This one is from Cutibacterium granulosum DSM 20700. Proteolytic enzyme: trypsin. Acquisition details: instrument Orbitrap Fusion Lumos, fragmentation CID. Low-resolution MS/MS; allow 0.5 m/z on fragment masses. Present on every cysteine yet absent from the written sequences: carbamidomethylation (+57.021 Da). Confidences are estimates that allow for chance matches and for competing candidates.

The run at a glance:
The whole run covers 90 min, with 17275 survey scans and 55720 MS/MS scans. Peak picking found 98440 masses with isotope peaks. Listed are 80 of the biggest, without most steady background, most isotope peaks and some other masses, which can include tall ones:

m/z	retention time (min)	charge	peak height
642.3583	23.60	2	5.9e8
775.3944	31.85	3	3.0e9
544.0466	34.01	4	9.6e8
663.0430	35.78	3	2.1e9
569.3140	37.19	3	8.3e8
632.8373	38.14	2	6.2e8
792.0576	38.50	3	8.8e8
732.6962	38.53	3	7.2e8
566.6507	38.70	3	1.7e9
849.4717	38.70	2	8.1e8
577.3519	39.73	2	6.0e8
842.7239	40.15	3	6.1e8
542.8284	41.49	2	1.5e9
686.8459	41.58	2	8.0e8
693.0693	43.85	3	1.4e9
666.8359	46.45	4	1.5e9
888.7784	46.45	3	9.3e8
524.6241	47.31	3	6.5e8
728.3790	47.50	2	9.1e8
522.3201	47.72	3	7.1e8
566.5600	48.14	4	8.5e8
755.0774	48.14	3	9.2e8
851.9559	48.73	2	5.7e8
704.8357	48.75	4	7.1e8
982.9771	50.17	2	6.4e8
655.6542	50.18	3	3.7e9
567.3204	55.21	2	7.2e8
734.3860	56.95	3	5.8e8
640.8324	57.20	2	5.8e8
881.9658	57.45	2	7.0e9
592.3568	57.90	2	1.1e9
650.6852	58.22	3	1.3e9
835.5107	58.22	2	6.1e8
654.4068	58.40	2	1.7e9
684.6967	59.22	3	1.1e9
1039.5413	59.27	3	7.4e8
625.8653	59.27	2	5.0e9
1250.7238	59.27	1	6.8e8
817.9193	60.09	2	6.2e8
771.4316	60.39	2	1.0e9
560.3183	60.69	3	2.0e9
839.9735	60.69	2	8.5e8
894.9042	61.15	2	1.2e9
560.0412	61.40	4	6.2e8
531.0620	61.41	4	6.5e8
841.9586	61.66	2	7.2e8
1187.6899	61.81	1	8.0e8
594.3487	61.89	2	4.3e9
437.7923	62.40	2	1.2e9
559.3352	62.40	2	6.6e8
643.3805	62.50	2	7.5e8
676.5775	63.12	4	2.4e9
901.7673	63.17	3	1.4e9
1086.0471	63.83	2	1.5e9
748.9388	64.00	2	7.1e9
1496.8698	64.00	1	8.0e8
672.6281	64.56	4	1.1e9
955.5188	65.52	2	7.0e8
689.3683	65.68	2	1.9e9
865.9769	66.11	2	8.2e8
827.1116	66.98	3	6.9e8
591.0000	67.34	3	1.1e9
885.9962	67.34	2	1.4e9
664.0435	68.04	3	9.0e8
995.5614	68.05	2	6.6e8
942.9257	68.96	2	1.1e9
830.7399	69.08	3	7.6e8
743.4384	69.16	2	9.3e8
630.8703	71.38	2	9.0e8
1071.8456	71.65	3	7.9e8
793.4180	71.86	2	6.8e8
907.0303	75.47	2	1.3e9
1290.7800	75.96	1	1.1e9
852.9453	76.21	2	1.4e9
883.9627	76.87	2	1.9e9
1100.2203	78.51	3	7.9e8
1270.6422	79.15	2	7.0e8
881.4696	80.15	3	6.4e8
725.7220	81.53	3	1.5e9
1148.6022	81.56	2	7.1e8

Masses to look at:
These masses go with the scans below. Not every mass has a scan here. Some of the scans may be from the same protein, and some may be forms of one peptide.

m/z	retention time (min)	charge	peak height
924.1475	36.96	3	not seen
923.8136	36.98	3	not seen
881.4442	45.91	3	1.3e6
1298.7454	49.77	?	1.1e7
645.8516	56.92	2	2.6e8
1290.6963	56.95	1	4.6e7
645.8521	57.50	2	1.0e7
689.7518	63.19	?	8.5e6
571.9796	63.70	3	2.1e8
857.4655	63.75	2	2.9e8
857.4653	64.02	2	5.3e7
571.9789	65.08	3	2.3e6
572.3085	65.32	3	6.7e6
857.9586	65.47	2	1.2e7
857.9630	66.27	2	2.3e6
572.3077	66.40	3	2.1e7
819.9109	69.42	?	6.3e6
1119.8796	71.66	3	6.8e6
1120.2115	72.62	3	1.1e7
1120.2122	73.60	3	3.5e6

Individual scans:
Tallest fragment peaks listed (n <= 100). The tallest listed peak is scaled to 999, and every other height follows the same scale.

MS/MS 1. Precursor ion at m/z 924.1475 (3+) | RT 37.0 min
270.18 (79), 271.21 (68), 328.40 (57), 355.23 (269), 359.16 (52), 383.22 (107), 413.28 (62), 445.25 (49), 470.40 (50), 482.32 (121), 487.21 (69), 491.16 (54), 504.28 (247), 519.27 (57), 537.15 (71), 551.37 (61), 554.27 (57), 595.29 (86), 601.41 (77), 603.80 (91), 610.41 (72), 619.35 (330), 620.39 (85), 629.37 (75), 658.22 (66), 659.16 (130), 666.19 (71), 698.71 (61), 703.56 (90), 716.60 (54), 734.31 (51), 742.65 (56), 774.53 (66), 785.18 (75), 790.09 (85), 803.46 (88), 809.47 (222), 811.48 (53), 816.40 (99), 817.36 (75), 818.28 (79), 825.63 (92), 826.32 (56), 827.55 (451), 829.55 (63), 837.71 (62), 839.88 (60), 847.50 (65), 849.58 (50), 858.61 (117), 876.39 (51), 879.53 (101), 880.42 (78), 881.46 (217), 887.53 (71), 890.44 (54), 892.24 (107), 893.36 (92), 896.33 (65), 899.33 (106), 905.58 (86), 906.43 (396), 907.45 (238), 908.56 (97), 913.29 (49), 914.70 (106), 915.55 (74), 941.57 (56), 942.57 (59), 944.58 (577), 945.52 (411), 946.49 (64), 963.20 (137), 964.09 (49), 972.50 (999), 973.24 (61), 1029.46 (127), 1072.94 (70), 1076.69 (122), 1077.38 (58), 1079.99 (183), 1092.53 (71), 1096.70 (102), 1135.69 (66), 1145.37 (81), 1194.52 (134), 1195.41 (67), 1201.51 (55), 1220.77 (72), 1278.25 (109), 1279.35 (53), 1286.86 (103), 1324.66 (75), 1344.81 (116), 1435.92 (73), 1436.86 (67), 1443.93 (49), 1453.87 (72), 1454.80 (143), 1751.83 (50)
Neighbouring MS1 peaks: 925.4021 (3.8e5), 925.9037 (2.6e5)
Fragment matches: 504.28 is y4, 619.35 is y5 +D, 734.31 is y6 +D, 847.50 is y7 +I, 944.58 is y8 +P, 610.41 is y10++ +FK, 659.16 is y11++ +P, 1029.46 is y18++, 1079.99 is y19++ +T, 1194.52 is y21++ +VE, 270.18 is b3 +VVA, 383.22 is b4 +I, 482.32 is b5 +V, 827.55 is b8 +ETD, 1096.70 is b11 +GPD, 1453.87 is b14 +RNS, 849.58 is b16++ +PF, 963.20 is y17-H2O++, 809.47 is b8-H2O, 355.23 is a4, 620.39 is y5 M+1, 945.52 is y8 M+1
Candidate: VVAIVETDGPDRNSPFKPIDDNSRK with an M+1 precursor
Confidence: very likely, 95%
Alternatives: none found
Protein: Acetyl-CoA hydrolase (L860_06380, A0A9X5R3K9)

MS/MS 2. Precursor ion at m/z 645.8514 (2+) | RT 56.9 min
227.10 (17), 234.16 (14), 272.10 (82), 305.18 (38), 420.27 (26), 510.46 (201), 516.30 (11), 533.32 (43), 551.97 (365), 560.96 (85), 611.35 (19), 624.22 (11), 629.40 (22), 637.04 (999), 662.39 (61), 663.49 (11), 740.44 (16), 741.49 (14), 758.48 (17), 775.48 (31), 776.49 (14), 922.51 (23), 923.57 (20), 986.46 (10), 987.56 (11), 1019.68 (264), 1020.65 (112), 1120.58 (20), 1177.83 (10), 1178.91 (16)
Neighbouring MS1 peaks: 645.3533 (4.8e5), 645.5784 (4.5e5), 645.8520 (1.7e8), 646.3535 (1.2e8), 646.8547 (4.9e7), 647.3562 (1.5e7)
Fragment matches: 234.16 is y2 +SK, 305.18 is y3 +A, 420.27 is y4 +D, 533.32 is y5 +I, 662.39 is y6 +E, 775.48 is y7 +L, 922.51 is y8 +F, 1019.68 is y9 +P, 510.46 is y9++, 1120.58 is y10 +T, 560.96 is y10++, 272.10 is b3 +IGT, 629.40 is b6 +PFL, 551.97 is y10-H2O++, 611.35 is b6-H2O, 740.44 is b7-H2O, 637.04 is p-H2O++, 663.49 is y6 M+1, 776.49 is y7 M+1, 1020.65 is y9 M+1
Candidate: IGTPFLEIDASK
Confidence: near certain, 99%
Alternatives: none found
Protein: Acetyl-CoA hydrolase (L860_06380, A0A9X5R3K9)

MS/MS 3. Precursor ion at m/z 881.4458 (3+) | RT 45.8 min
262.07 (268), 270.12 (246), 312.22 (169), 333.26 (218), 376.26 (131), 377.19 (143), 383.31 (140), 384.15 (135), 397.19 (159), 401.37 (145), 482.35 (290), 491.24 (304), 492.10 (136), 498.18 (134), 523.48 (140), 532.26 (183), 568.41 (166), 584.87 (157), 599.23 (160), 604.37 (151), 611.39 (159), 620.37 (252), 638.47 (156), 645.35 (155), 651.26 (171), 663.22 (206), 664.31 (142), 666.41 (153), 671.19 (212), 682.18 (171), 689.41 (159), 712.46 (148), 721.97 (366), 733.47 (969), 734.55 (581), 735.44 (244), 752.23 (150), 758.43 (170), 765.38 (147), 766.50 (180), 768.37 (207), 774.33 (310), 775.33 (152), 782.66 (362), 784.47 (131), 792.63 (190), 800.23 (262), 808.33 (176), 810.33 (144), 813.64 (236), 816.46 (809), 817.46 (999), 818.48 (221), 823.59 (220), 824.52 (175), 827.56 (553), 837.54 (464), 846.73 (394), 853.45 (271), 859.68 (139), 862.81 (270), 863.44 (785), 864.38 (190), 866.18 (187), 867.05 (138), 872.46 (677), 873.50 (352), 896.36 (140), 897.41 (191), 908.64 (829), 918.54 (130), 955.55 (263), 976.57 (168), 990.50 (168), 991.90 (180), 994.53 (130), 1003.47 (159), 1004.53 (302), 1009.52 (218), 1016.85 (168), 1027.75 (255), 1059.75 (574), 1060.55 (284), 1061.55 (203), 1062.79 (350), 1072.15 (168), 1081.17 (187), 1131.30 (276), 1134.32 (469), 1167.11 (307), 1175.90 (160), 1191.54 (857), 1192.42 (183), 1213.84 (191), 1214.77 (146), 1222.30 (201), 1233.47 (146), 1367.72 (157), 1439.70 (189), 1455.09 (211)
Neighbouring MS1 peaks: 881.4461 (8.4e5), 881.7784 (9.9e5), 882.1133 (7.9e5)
Fragment matches: 262.07 is y2 +SR, 376.26 is y3 +N, 491.24 is y4 +D, 816.46 is y7 +PID, 774.33 is y13++, 908.64 is y16++ +GPD, 1016.85 is y18++ +TD, 1081.17 is y19++ +E, 270.12 is b3 +VVA, 383.31 is b4 +I, 482.35 is b5 +V, 611.39 is b6 +E, 712.46 is b7 +T, 827.56 is b8 +D, 1367.72 is b13, 1134.32 is b21++, 1191.54 is b22++ +N, 492.10 is y4 M+1
Candidate: VVAIVETDGPDR(cit)NSPFKPIDDNSR
Confidence: likely, 65%
Alternatives: VVAIVETDGPDRN(deam)SPFKPIDDNSR - long shot, 20%; VVAIVETDGPDRNSPFKPIDDN(deam)SR - long shot, 5%
These differ only in where the modification sits.
Protein: Acetyl-CoA hydrolase (L860_06380, A0A9X5R3K9)

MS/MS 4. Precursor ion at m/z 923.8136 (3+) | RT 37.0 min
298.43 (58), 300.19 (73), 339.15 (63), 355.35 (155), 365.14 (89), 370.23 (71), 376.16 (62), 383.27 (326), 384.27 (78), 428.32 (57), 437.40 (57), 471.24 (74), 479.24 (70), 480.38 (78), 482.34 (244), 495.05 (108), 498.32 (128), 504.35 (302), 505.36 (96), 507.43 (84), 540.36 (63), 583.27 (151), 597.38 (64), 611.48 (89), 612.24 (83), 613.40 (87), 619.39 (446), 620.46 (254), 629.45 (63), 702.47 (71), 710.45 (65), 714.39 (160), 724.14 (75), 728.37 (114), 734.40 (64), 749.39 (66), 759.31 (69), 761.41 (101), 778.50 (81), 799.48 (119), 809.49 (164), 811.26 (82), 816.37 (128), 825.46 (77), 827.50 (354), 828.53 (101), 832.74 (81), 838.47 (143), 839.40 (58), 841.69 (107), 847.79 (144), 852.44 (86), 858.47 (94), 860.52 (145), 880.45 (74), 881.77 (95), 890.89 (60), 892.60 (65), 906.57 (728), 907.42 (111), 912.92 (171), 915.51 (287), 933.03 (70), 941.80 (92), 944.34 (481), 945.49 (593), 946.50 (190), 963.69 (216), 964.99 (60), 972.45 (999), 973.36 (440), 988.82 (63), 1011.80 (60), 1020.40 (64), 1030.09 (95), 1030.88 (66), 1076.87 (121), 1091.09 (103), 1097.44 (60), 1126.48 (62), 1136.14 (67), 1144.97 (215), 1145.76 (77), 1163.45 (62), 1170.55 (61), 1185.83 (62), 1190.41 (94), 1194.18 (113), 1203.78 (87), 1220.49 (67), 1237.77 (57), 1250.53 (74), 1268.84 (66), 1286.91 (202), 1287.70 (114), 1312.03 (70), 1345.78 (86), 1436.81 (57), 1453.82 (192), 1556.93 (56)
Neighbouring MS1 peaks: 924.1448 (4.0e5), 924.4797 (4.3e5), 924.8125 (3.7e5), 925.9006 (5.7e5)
Fragment matches: 504.35 is y4, 619.39 is y5 +D, 734.40 is y6 +D, 944.34 is y8 +PI, 702.47 is y12++, 972.45 is y17++, 1144.97 is y20++ +ETD, 1194.18 is y21++ +V, 383.27 is b4, 482.34 is b5 +V, 611.48 is b6 +E, 827.50 is b8 +TD, 1453.82 is b14, 809.49 is b8-H2O, 355.35 is a4, 799.48 is a8, 384.27 is b4 M+1, 505.36 is y4 M+1, 828.53 is b8 M+1
Candidate: VVAIVETDGPDRNSPFKPIDDNSRK
Confidence: near certain, 99%
Alternatives: none found
Protein: Acetyl-CoA hydrolase (L860_06380, A0A9X5R3K9)

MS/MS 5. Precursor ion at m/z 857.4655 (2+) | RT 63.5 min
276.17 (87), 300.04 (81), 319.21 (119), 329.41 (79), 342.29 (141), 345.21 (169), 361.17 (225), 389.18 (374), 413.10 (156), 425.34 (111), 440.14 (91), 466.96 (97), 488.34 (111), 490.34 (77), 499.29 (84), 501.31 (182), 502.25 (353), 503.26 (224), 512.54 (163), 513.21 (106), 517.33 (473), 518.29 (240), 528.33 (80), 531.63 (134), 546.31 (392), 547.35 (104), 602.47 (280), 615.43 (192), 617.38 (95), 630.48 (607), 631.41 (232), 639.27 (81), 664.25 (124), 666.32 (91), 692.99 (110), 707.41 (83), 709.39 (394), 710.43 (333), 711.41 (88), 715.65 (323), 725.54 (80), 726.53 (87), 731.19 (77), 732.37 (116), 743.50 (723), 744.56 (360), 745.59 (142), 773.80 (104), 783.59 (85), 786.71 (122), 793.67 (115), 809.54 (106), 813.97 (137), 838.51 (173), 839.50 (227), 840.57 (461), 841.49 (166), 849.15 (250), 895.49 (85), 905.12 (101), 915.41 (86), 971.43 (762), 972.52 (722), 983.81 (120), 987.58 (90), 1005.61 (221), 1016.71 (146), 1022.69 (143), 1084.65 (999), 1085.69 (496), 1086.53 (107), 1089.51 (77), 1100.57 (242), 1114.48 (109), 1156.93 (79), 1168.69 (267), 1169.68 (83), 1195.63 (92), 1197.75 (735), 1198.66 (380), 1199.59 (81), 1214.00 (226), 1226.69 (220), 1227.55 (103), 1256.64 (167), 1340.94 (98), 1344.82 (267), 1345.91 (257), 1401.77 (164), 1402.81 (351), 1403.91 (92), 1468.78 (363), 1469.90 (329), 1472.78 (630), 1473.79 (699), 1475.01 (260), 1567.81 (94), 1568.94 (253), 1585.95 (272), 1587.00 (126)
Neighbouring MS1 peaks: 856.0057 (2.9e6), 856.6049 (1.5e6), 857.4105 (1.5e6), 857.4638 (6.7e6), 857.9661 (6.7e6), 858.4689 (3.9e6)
Fragment matches: 546.31 is y5, 709.39 is y6 +Y, 971.43 is y8 +DF, 1084.65 is y9 +L, 1197.75 is y10 +L, 1344.82 is y11 +F, 1401.77 is y12 +G, 1472.78 is y13 +A, 1585.95 is y14 +I, 793.67 is y14++, 517.33 is b5, 630.48 is b6 +L, 743.50 is b7 +L, 1005.61 is b9 +DF, 1168.69 is b10 +Y, 1468.78 is b13 +GNE, 1567.81 is b14 +V, 528.33 is y5-H2O, 499.29 is b5-H2O, 725.54 is b7-H2O, 726.53 is b7-NH3, 840.57 is b8-H2O, 987.58 is b9-H2O, 342.29 is a4, 602.47 is a6, 547.35 is y5 M+1, 631.41 is b6 M+1, 744.56 is b7 M+1, 1085.69 is y9 M+1, 1169.68 is b10 M+1, 1198.66 is y10 M+1, 1345.91 is y11 M+1, 1469.90 is b13 M+1, 1473.79 is y13 M+1, 1587.00 is y14 M+1
Candidate: KIAGFLLDFYGNEVK
Confidence: near certain, 99%
Alternatives: none found
Protein: Acetyl-CoA hydrolase (L860_06380, A0A9X5R3K9)

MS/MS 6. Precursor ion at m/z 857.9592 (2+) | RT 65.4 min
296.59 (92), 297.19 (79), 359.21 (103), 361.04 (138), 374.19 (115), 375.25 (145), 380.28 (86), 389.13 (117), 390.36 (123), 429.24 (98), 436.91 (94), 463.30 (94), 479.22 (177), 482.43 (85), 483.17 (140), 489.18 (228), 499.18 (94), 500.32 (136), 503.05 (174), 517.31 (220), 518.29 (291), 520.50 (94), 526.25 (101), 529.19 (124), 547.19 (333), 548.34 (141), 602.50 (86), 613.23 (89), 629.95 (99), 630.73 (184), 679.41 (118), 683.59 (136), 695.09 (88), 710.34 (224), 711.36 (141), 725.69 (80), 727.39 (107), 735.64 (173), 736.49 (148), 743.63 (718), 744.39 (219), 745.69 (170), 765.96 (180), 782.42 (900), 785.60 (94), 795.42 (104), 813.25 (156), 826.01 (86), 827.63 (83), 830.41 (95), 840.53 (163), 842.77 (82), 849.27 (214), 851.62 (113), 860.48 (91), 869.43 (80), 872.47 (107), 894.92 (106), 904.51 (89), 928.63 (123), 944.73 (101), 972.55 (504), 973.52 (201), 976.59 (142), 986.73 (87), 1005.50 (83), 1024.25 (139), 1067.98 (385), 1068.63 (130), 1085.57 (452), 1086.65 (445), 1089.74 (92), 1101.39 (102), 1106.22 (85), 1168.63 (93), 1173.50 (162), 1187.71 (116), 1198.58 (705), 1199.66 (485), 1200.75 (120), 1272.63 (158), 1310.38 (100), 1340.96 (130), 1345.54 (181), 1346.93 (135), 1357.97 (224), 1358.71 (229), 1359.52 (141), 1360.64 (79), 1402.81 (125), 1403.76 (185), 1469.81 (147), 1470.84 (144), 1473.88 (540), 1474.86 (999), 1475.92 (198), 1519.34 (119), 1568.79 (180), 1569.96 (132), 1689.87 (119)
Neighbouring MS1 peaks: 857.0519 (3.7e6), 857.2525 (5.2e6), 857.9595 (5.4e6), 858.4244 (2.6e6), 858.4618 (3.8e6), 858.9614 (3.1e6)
Against scan 5, the neutral mass is about 0.99 Da heavier. Shared peaks include scan 5's b5, b7, b9 and b10.
Fragment matches: 375.25 is y3 +EVK, 547.19 is y5 +GN(deam), 710.34 is y6 +Y, 429.24 is y7++ +F, 972.55 is y8 +D, 1085.57 is y9 +L, 1198.58 is y10 +L, 1345.54 is y11 +F, 1402.81 is y12 +G, 1473.88 is y13 +A, 517.31 is b5, 743.63 is b7 +LL, 1005.50 is b9 +DF, 1168.63 is b10 +Y, 1469.81 is b13 +GN(deam)E, 1568.79 is b14 +V, 499.18 is b5-H2O, 500.32 is b5-NH3, 725.69 is b7-H2O, 840.53 is b8-H2O, 602.50 is a6, 849.27 is p-H2O++, 548.34 is y5 M+1, 973.52 is y8 M+1, 1199.66 is y10 M+1, 1470.84 is b13 M+1, 1569.96 is b14 M+1
Candidate: KIAGFLLDFYGN(deam)EVK
Confidence: very likely, 90%
Alternatives: none found
Protein: Acetyl-CoA hydrolase (L860_06380, A0A9X5R3K9)

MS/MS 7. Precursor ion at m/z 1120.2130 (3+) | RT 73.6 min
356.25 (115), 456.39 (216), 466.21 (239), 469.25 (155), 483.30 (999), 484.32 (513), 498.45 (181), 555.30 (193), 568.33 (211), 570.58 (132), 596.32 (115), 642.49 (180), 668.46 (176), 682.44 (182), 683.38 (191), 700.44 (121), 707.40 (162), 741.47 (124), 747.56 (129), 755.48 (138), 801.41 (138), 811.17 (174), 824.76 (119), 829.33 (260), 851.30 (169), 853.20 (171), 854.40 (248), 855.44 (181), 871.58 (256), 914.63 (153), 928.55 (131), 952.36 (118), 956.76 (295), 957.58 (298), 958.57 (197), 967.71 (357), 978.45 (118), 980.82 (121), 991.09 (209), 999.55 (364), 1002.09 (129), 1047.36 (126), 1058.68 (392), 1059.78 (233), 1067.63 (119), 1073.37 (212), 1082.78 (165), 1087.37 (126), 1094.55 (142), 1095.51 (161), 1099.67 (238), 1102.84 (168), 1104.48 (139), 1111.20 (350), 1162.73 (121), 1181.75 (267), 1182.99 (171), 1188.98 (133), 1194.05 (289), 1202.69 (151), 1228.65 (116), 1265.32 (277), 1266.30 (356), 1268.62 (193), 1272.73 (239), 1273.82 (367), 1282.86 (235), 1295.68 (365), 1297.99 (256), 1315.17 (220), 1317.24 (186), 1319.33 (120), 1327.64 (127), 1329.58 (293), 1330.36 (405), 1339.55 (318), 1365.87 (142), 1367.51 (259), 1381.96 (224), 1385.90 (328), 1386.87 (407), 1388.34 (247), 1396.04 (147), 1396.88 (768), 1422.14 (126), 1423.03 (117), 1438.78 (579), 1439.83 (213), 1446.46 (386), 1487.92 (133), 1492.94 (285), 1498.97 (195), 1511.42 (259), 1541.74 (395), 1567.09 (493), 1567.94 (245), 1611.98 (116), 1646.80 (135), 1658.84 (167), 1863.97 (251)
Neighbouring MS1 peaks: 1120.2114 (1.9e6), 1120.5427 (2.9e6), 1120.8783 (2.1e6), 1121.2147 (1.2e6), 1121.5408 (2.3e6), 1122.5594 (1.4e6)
Fragment matches: 483.30 is y4, 596.32 is y5 +L, 871.58 is y8 +GFA, 999.55 is y9 +Q, 1162.73 is y10 +Y, 851.30 is y15++, 1094.55 is y19++, 1202.69 is y21++ +Q(deam)S, 1295.68 is y22++ +W, 1339.55 is y23++ +S, 1396.04 is y24++ +N, 1567.09 is y27++ +IEV, 1082.78 is y28+++ +I, 469.25 is b4, 568.33 is b5 +V, 682.44 is b6 +N, 829.33 is b14++, 1438.78 is b25++, 466.21 is y4-NH3, 854.40 is y8-NH3, 1067.63 is b9-NH3, 914.63 is b16-H2O++
Candidate: IIIEVNSWQ(deam)SEDLEGMHDVYQGFALPPNR
Confidence: very likely, 90%
Alternatives: IIIEVN(deam)SWQSEDLEGMHDVYQGFALPPNR - long shot, 5%
These differ only in where the modification sits.
Protein: Acetyl-CoA hydrolase (L860_06380, A0A9X5R3K9)

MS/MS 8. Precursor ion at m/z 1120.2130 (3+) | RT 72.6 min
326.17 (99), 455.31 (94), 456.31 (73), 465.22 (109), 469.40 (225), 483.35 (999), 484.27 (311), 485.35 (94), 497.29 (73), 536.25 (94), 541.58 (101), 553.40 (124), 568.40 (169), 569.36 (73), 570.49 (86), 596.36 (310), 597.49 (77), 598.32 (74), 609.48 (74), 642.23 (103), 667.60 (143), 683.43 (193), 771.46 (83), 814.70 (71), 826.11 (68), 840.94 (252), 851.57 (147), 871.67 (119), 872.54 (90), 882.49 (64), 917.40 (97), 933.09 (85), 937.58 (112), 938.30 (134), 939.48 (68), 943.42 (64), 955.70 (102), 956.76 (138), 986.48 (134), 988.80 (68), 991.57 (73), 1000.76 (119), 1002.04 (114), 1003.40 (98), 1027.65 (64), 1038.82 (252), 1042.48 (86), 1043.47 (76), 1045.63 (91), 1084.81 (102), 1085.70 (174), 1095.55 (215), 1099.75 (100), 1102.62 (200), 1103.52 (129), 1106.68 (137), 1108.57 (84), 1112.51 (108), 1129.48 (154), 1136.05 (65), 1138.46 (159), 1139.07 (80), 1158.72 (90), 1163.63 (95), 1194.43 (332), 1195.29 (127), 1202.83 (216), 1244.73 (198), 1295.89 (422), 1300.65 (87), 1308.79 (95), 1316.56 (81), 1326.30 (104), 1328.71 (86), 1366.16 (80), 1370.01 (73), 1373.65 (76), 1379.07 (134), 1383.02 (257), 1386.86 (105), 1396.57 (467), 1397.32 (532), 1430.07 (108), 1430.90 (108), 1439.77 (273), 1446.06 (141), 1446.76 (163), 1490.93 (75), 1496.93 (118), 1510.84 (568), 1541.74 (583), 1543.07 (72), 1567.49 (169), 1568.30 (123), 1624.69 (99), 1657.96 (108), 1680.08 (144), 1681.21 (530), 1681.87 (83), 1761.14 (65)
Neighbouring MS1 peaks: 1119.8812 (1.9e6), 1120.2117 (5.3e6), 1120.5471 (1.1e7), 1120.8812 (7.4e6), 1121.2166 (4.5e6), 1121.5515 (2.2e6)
Same precursor as scan 7. A modification may sit on another residue here, which would move the fragments between the two sites. Recurring here: that scan's b4, b5, y4, y5, y8, y21++ and y22++.
Fragment matches: 483.35 is y4, 596.36 is y5 +L, 667.60 is y6 +A, 871.67 is y8 +GF, 1000.76 is y9 +Q(deam), 1163.63 is y10 +Y, 1138.46 is y20++, 1202.83 is y21++ +Q, 1295.89 is y22++ +W, 1396.57 is y24++ +NS, 1446.06 is y25++ +V, 469.40 is b4, 568.40 is b5 +V, 955.70 is b8 +NSW, 991.57 is b17++, 465.22 is y4-H2O, 937.58 is b8-H2O, 1244.73 is b21++ or y11-H2O, 484.27 is y4 M+1, 569.36 is b5 M+1, 597.49 is y5 M+1
Candidate: IIIEVNSWQSEDLEGMHDVYQ(deam)GFALPPNR
Confidence: likely, 80%
Alternatives: IIIEVNSWQ(deam)SEDLEGMHDVYQGFALPPNR - long shot, 10%; IIIEVN(deam)SWQSEDLEGMHDVYQGFALPPNR - long shot, 5%
These differ only in where the modification sits.
Protein: Acetyl-CoA hydrolase (L860_06380, A0A9X5R3K9)

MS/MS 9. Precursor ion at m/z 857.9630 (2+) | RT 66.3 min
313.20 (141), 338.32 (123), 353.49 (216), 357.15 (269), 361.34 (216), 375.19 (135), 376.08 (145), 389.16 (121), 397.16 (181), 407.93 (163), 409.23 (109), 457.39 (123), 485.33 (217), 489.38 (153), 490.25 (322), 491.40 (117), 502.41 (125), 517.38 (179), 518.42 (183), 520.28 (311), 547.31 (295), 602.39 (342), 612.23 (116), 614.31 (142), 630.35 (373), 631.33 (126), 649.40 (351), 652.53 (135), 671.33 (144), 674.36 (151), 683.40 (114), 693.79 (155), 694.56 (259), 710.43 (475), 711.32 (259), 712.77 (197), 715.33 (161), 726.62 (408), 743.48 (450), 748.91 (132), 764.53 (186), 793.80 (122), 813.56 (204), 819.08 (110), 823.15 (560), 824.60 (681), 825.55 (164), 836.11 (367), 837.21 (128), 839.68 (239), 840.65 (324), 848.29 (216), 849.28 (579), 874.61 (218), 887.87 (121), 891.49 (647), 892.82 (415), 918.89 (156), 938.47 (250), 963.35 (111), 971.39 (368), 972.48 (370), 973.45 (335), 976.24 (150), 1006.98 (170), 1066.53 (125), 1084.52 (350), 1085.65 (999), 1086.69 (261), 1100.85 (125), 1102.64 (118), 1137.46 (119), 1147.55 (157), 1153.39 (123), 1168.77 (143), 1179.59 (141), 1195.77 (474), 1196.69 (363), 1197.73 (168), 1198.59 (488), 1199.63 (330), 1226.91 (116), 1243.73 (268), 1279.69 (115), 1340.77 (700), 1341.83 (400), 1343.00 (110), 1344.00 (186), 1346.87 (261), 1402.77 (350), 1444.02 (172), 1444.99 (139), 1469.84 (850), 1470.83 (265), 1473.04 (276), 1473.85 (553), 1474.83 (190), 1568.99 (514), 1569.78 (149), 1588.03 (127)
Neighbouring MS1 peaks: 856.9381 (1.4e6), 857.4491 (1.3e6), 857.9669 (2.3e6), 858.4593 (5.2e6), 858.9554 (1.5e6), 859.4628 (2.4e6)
The same precursor as scan 6. Shared peaks include that scan's y3, y5, y6, y8, y9, y10, y12 and y13.
Fragment matches: 375.19 is y3 +EVK, 490.25 is y4 +N(deam), 547.31 is y5 +G, 710.43 is y6 +Y, 972.48 is y8 +DF, 1085.65 is y9 +L, 1198.59 is y10 +L, 1402.77 is y12 +GF, 1473.85 is y13 +A, 313.20 is b3 +KIA, 517.38 is b5 +GF, 630.35 is b6 +L, 743.48 is b7 +L, 1168.77 is b10 +DFY, 1340.77 is b12 +GN(deam), 1469.84 is b13 +E, 1568.99 is b14 +V, 489.38 is a5, 849.28 is p-H2O++, 491.40 is y4 M+1, 631.33 is b6 M+1, 711.32 is y6 M+1, 1086.69 is y9 M+1, 1199.63 is y10 M+1, 1341.83 is b12 M+1, 1470.83 is b13 M+1, 1474.83 is y13 M+1
Candidate: KIAGFLLDFYGN(deam)EVK
Confidence: near certain, 98%
Alternatives: none found
Protein: Acetyl-CoA hydrolase (L860_06380, A0A9X5R3K9)

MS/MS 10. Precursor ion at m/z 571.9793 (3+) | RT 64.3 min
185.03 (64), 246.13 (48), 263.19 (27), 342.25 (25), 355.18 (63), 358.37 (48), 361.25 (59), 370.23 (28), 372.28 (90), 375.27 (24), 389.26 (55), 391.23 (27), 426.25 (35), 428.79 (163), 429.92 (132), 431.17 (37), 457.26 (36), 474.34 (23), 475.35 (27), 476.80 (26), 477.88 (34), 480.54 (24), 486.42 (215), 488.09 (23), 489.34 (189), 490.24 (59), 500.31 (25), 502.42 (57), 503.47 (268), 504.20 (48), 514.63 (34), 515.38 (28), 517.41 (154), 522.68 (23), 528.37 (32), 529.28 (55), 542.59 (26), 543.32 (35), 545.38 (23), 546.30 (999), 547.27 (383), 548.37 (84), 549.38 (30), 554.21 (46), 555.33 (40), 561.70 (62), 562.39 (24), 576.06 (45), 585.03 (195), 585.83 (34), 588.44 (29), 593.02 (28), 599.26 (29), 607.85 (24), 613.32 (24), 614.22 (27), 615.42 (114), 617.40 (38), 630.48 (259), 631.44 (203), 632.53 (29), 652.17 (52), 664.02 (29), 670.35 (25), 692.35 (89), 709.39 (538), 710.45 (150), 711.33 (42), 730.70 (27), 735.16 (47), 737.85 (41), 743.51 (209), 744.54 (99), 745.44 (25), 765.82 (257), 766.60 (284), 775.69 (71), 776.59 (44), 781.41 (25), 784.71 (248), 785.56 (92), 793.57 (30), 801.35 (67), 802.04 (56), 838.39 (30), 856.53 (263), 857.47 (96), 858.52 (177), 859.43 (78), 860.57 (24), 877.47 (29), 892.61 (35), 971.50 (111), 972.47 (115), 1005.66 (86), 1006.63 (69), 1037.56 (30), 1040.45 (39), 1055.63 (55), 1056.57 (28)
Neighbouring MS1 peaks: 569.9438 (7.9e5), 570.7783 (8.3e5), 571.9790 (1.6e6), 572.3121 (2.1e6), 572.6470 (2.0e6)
The same neutral mass as scan 5, at another charge. Recurring here: scan 5's b5, b6, b7, b9, y5, y6 and y8.
Fragment matches: 246.13 is y2 +VK, 375.27 is y3 +E, 489.34 is y4 +N, 546.30 is y5 +G, 709.39 is y6 +Y, 856.53 is y7 +F, 428.79 is y7++, 971.50 is y8 +D, 486.42 is y8++, 370.23 is b4, 517.41 is b5 +F, 630.48 is b6 +L, 743.51 is b7 +L, 372.28 is b7++, 858.52 is b8 +D, 1005.66 is b9 +F, 503.47 is b9++, 585.03 is b10++ +Y, 528.37 is y5-H2O, 500.31 is b5-NH3, 692.35 is y6-NH3 or y12-H2O++, 784.71 is b14++ or y14-H2O++, 490.24 is y4 M+1, 547.27 is y5 M+1, 710.45 is y6 M+1, 744.54 is b7 M+1, 857.47 is y7 M+1, 859.43 is b8 M+1, 1006.63 is b9 M+1
Candidate: KIAGFLLDFYGNEVK
Confidence: near certain, 99%
Alternatives: none found
Protein: Acetyl-CoA hydrolase (L860_06380, A0A9X5R3K9)

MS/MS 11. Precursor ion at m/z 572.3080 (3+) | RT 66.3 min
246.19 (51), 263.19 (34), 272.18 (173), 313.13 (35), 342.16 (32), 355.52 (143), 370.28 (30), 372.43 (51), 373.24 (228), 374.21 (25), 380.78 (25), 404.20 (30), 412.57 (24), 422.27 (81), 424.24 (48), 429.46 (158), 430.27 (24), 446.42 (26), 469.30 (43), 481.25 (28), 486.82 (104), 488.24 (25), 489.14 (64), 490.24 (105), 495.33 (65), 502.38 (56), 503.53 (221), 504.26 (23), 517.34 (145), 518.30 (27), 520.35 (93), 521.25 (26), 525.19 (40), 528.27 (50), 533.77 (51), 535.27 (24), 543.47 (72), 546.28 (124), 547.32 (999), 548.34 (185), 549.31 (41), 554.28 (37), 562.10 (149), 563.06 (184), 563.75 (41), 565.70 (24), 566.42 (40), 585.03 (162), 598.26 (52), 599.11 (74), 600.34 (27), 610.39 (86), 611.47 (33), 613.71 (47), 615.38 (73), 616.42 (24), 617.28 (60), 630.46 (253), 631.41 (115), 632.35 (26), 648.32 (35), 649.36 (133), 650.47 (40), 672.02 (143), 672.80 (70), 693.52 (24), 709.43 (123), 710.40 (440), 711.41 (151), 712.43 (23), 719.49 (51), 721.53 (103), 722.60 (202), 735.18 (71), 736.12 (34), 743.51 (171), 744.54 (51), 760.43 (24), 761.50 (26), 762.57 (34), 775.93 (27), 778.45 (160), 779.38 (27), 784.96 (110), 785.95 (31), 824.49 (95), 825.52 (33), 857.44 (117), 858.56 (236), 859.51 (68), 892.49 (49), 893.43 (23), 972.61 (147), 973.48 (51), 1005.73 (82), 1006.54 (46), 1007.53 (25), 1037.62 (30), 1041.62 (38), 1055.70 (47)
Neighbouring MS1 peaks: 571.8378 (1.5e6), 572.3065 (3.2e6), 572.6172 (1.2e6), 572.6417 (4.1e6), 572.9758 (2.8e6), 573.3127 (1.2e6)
Same neutral mass as scan 6, at another charge. Recurring here: that scan's b5, b7, b9, y5, y6, y7++ and y8.
Fragment matches: 246.19 is y2 +VK, 490.24 is y4 +N(deam)E, 547.32 is y5 +G, 710.40 is y6 +Y, 857.44 is y7 +F, 429.46 is y7++, 972.61 is y8 +D, 486.82 is y8++, 370.28 is b4, 517.34 is b5 +F, 630.46 is b6 +L, 743.51 is b7 +L, 858.56 is b8 +D, 1005.73 is b9 +F, 503.53 is b9++, 585.03 is b10++ +Y, 784.96 is b14++ or y14-H2O++, 518.30 is b5 M+1, 548.34 is y5 M+1, 631.41 is b6 M+1, 711.41 is y6 M+1, 744.54 is b7 M+1, 859.51 is b8 M+1, 973.48 is y8 M+1, 1006.54 is b9 M+1
Candidate: KIAGFLLDFYGN(deam)EVK
Confidence: very likely, 85%
Alternatives: none found
Protein: Acetyl-CoA hydrolase (L860_06380, A0A9X5R3K9)

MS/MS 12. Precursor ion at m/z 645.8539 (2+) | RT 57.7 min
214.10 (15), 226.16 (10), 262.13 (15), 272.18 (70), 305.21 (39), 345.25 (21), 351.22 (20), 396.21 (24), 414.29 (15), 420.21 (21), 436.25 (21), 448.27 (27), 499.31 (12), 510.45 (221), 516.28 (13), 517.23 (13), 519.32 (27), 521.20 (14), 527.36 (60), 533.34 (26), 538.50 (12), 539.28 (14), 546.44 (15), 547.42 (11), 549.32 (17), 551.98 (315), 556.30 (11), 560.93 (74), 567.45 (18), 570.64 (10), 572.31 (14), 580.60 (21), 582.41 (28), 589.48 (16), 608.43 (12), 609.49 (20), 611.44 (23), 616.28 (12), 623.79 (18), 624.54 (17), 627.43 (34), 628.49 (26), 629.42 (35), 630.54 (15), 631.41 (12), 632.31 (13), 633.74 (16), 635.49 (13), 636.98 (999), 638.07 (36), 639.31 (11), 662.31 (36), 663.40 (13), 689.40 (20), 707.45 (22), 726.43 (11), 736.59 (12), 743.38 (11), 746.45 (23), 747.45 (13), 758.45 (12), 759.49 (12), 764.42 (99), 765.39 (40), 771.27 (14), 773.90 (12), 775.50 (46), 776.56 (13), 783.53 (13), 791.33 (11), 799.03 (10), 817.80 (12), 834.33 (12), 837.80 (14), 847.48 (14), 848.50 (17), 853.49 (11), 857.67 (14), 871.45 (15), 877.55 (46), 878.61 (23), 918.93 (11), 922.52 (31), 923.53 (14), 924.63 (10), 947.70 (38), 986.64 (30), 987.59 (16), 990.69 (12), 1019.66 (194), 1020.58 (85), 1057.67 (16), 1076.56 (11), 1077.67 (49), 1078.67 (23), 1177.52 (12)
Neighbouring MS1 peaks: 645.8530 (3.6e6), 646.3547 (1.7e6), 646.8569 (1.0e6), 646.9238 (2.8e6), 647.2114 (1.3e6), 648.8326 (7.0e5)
Same precursor as scan 2. Recurring here: scan 2's y4, y5, y6, y7, y8, y9, y9++ and y10++.
Fragment matches: 305.21 is y3 +ASK, 420.21 is y4 +D, 533.34 is y5 +I, 662.31 is y6 +E, 775.50 is y7 +L, 922.52 is y8 +F, 1019.66 is y9 +P, 510.45 is y9++, 560.93 is y10++ +T, 272.18 is b3 +IGT, 629.42 is b6 +PFL, 986.64 is b9 +EID, 551.98 is y10-H2O++, 611.44 is b6-H2O, 636.98 is p-H2O++, 630.54 is b6 M+1, 663.40 is y6 M+1, 776.56 is y7 M+1, 923.53 is y8 M+1, 987.59 is b9 M+1, 1020.58 is y9 M+1
Candidate: IGTPFLEIDASK
Confidence: near certain, 99%
Alternatives: none found
Protein: Acetyl-CoA hydrolase (L860_06380, A0A9X5R3K9)

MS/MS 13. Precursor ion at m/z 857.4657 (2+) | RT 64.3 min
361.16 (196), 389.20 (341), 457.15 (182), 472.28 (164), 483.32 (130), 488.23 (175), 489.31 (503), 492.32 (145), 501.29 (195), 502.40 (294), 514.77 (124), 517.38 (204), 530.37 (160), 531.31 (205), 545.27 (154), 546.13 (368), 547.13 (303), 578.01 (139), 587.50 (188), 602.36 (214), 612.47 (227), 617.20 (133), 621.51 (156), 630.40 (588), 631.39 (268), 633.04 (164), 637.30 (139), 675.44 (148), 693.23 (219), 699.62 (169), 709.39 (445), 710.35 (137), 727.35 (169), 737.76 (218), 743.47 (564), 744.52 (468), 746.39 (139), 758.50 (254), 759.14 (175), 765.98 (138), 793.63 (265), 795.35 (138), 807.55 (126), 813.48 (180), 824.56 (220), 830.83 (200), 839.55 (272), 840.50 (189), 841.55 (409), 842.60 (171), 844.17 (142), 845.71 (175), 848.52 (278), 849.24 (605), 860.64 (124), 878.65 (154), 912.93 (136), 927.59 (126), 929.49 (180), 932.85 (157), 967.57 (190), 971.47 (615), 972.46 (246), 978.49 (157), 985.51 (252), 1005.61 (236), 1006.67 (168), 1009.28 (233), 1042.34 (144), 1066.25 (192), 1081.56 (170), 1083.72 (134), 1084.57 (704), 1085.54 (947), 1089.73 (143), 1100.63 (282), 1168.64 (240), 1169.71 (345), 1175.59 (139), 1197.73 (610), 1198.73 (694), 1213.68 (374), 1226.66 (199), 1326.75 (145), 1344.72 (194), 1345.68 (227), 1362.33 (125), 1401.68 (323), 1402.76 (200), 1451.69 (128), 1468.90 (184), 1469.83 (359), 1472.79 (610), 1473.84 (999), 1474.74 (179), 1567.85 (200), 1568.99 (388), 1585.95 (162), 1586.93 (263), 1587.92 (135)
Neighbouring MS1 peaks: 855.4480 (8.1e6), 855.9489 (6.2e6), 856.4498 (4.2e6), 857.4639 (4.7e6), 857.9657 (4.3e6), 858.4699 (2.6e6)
The same precursor as scan 5. Recurring here: scan 5's y8, y9, y10, y11, y12, y13, y14 and y14++.
Fragment matches: 489.31 is y4, 546.13 is y5 +G, 709.39 is y6 +Y, 971.47 is y8 +DF, 1084.57 is y9 +L, 1197.73 is y10 +L, 1344.72 is y11 +F, 1401.68 is y12 +G, 1472.79 is y13 +A, 1585.95 is y14 +I, 793.63 is y14++, 517.38 is b5, 630.40 is b6 +L, 743.47 is b7 +L, 1005.61 is b9 +DF, 1168.64 is b10 +Y, 1468.90 is b13 +GNE, 1567.85 is b14 +V, 472.28 is y4-NH3, 612.47 is b6-H2O, 841.55 is b8-NH3, 602.36 is a6, 848.52 is p-H2O++, 631.39 is b6 M+1, 710.35 is y6 M+1, 842.60 is b8-NH3 M+1, 972.46 is y8 M+1, 1006.67 is b9 M+1, 1402.76 is y12 M+1
Candidate: KIAGFLLDFYGNEVK
Confidence: near certain, 99%
Alternatives: none found
Protein: Acetyl-CoA hydrolase (L860_06380, A0A9X5R3K9)

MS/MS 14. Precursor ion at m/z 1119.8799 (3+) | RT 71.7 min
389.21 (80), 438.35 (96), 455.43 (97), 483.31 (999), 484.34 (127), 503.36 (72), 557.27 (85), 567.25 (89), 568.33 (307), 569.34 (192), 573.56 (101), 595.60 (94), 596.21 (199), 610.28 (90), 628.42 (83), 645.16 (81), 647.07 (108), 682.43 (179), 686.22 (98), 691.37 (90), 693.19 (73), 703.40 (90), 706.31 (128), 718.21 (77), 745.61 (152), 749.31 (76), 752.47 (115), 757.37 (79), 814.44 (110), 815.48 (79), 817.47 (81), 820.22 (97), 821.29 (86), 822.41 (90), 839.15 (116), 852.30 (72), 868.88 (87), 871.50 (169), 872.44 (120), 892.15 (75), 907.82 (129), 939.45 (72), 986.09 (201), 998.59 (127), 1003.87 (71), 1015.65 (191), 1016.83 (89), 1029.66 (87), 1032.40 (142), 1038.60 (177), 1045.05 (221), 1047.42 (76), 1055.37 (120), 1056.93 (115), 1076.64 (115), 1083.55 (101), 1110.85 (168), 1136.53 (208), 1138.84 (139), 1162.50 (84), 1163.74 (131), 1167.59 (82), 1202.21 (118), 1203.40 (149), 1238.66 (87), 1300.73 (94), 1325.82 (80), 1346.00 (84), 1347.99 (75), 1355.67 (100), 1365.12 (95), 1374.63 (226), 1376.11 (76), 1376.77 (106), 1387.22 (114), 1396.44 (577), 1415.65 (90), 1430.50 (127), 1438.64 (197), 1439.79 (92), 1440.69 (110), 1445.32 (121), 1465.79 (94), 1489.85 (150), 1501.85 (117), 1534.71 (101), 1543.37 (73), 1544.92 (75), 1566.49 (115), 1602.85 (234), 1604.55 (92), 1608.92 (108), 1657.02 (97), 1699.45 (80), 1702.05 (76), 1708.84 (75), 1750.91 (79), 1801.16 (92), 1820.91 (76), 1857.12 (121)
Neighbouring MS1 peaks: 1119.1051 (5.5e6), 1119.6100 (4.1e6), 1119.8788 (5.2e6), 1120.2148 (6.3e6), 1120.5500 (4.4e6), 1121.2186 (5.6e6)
Relative to scan 7, the neutral mass is about 1.00 Da lighter. Recurring here: scan 7's b5, b6, y4, y8, y10 and y21++.
Fragment matches: 483.31 is y4, 814.44 is y7 +FAL, 871.50 is y8 +G, 1162.50 is y10 +YQ, 1376.77 is y12 +DV, 757.37 is y13++ +H, 1202.21 is y21++, 1445.32 is y25++, 1566.49 is y27++ +IE, 568.33 is b5, 682.43 is b6 +N, 1083.55 is b9 +SWQ, 752.47 is b7-NH3, 484.34 is y4 M+1, 872.44 is y8 M+1
Candidate: IIIEVNSWQSEDLEGMHDVYQGFALPPNR
Confidence: near certain, 99%
Alternatives: none found
Protein: Acetyl-CoA hydrolase (L860_06380, A0A9X5R3K9)

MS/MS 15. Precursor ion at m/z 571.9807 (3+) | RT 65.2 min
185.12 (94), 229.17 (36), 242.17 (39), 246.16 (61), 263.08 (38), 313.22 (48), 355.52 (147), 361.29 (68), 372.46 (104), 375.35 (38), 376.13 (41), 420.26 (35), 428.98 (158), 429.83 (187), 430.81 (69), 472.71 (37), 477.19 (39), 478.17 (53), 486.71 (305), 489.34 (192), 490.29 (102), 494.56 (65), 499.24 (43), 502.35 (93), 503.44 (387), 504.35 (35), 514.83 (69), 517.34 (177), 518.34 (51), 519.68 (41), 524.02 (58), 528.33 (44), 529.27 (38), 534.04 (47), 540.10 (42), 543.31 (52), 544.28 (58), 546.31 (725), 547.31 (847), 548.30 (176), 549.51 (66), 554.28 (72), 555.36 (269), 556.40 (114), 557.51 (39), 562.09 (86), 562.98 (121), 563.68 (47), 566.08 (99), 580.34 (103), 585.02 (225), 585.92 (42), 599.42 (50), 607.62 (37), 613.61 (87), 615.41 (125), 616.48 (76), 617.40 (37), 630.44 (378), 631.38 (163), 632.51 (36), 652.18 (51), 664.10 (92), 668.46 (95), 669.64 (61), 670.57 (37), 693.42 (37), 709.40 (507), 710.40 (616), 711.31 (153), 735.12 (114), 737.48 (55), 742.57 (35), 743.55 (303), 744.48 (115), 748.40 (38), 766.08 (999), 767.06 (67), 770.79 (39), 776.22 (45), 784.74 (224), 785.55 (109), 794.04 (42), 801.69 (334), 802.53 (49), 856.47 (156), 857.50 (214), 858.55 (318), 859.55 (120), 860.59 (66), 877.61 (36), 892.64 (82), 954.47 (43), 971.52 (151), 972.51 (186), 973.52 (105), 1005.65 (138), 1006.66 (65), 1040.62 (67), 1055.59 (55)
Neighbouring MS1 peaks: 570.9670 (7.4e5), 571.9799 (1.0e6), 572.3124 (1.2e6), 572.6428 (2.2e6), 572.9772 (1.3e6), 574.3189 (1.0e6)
Same neutral mass as scan 13, in a different charge state. The peaks in common include that scan's b5, b6, b7, b9, y4, y5, y6 and y8.
Fragment matches: 246.16 is y2 +VK, 375.35 is y3 +E, 489.34 is y4 +N, 546.31 is y5 +G, 709.40 is y6 +Y, 856.47 is y7 +F, 428.98 is y7++, 971.52 is y8 +D, 486.71 is y8++, 599.42 is y10++ +LL, 242.17 is b2 +KI, 313.22 is b3 +A, 517.34 is b5 +GF, 630.44 is b6 +L, 743.55 is b7 +L, 372.46 is b7++, 858.55 is b8 +D, 429.83 is b8++, 1005.65 is b9 +F, 503.44 is b9++, 585.02 is b10++ +Y, 613.61 is b11++ +G, 735.12 is b13++ +NE, 229.17 is y2-NH3, 528.33 is y5-H2O, 784.74 is b14++ or y14-H2O++, 566.08 is p-H2O+++, 518.34 is b5 M+1, 631.38 is b6 M+1, 744.48 is b7 M+1, 859.55 is b8 M+1, 1006.66 is b9 M+1
Candidate: KIAGFLLDFYGNEVK
Confidence: near certain, 99%
Alternatives: none found
Protein: Acetyl-CoA hydrolase (L860_06380, A0A9X5R3K9)

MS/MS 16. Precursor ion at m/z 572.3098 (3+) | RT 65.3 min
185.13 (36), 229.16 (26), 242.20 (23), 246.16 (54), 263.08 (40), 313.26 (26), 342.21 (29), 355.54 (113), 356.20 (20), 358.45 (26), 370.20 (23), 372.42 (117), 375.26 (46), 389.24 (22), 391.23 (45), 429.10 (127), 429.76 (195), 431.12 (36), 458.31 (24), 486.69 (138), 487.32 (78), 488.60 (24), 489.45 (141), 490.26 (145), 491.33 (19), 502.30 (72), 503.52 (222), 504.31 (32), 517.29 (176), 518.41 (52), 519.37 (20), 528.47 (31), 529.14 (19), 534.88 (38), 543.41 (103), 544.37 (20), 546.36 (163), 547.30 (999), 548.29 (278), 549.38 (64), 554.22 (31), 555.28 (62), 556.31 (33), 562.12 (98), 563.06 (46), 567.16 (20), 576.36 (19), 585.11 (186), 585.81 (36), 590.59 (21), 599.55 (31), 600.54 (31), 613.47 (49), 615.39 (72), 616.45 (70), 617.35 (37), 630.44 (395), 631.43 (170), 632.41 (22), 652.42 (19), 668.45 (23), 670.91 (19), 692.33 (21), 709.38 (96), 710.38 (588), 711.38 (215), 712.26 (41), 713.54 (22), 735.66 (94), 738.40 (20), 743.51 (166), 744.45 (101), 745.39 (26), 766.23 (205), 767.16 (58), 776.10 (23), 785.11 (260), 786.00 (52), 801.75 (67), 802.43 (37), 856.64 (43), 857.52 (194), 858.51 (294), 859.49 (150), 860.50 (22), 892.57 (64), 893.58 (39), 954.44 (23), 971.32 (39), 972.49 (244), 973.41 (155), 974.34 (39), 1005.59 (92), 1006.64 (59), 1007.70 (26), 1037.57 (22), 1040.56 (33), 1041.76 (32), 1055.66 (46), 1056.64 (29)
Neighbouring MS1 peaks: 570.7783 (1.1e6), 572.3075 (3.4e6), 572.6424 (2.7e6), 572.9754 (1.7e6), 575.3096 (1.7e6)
The same neutral mass as scan 6, at another charge and at about the same time. Shared peaks include that scan's b5, b7, b9, y3, y5, y6, y7++ and y8.
Fragment matches: 246.16 is y2 +VK, 375.26 is y3 +E, 490.26 is y4 +N(deam), 547.30 is y5 +G, 710.38 is y6 +Y, 857.52 is y7 +F, 429.10 is y7++, 972.49 is y8 +D, 486.69 is y8++, 543.41 is y9++ +L, 242.20 is b2 +KI, 313.26 is b3 +A, 370.20 is b4 +G, 517.29 is b5 +F, 630.44 is b6 +L, 743.51 is b7 +L, 372.42 is b7++, 858.51 is b8 +D, 1005.59 is b9 +F, 503.52 is b9++, 585.11 is b10++ +Y, 735.66 is b13++ +GN(deam)E, 229.16 is y2-NH3, 692.33 is y6-H2O, 785.11 is b14++ or y14-H2O++, 491.33 is y4 M+1, 518.41 is b5 M+1, 548.29 is y5 M+1, 631.43 is b6 M+1, 711.38 is y6 M+1, 744.45 is b7 M+1, 859.49 is b8 M+1, 973.41 is y8 M+1, 1006.64 is b9 M+1
Candidate: KIAGFLLDFYGN(deam)EVK
Confidence: near certain, 98%
Alternatives: none found
Protein: Acetyl-CoA hydrolase (L860_06380, A0A9X5R3K9)

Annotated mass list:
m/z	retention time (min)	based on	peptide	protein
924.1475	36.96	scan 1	VVAIVETDGPDRNSPFKPIDDNSRK with an M+1 precursor	Acetyl-CoA hydrolase (A0A9X5R3K9)
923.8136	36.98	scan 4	VVAIVETDGPDRNSPFKPIDDNSRK	Acetyl-CoA hydrolase (A0A9X5R3K9)
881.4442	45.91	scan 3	VVAIVETDGPDR(cit)NSPFKPIDDNSR (site uncertain)	Acetyl-CoA hydrolase (A0A9X5R3K9)
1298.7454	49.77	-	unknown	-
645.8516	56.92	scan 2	IGTPFLEIDASK	Acetyl-CoA hydrolase (A0A9X5R3K9)
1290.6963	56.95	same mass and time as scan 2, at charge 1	IGTPFLEIDASK	Acetyl-CoA hydrolase (A0A9X5R3K9)
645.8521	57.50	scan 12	IGTPFLEIDASK	Acetyl-CoA hydrolase (A0A9X5R3K9)
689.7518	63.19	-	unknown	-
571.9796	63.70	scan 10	KIAGFLLDFYGNEVK	Acetyl-CoA hydrolase (A0A9X5R3K9)
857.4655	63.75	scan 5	KIAGFLLDFYGNEVK	Acetyl-CoA hydrolase (A0A9X5R3K9)
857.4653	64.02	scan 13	KIAGFLLDFYGNEVK	Acetyl-CoA hydrolase (A0A9X5R3K9)
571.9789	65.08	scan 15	KIAGFLLDFYGNEVK	Acetyl-CoA hydrolase (A0A9X5R3K9)
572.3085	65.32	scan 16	KIAGFLLDFYGN(deam)EVK	Acetyl-CoA hydrolase (A0A9X5R3K9)
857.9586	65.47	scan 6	KIAGFLLDFYGN(deam)EVK	Acetyl-CoA hydrolase (A0A9X5R3K9)
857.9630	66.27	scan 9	KIAGFLLDFYGN(deam)EVK	Acetyl-CoA hydrolase (A0A9X5R3K9)
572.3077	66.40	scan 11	KIAGFLLDFYGN(deam)EVK	Acetyl-CoA hydrolase (A0A9X5R3K9)
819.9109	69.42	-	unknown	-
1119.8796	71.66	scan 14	IIIEVNSWQSEDLEGMHDVYQGFALPPNR	Acetyl-CoA hydrolase (A0A9X5R3K9)
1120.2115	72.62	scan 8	IIIEVNSWQSEDLEGMHDVYQ(deam)GFALPPNR (site uncertain)	Acetyl-CoA hydrolase (A0A9X5R3K9)
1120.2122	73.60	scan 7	IIIEVNSWQ(deam)SEDLEGMHDVYQGFALPPNR (site uncertain)	Acetyl-CoA hydrolase (A0A9X5R3K9)

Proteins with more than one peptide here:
- Scans 1, 2, 3, 4, 5, 6, 7, 8, 9, 10, 11, 12, 13, 14, 15 and 16: 5 peptides of Acetyl-CoA hydrolase (L860_06380, A0A9X5R3K9). These scans cover residues 164-192 and 204-254 of its 504 residues.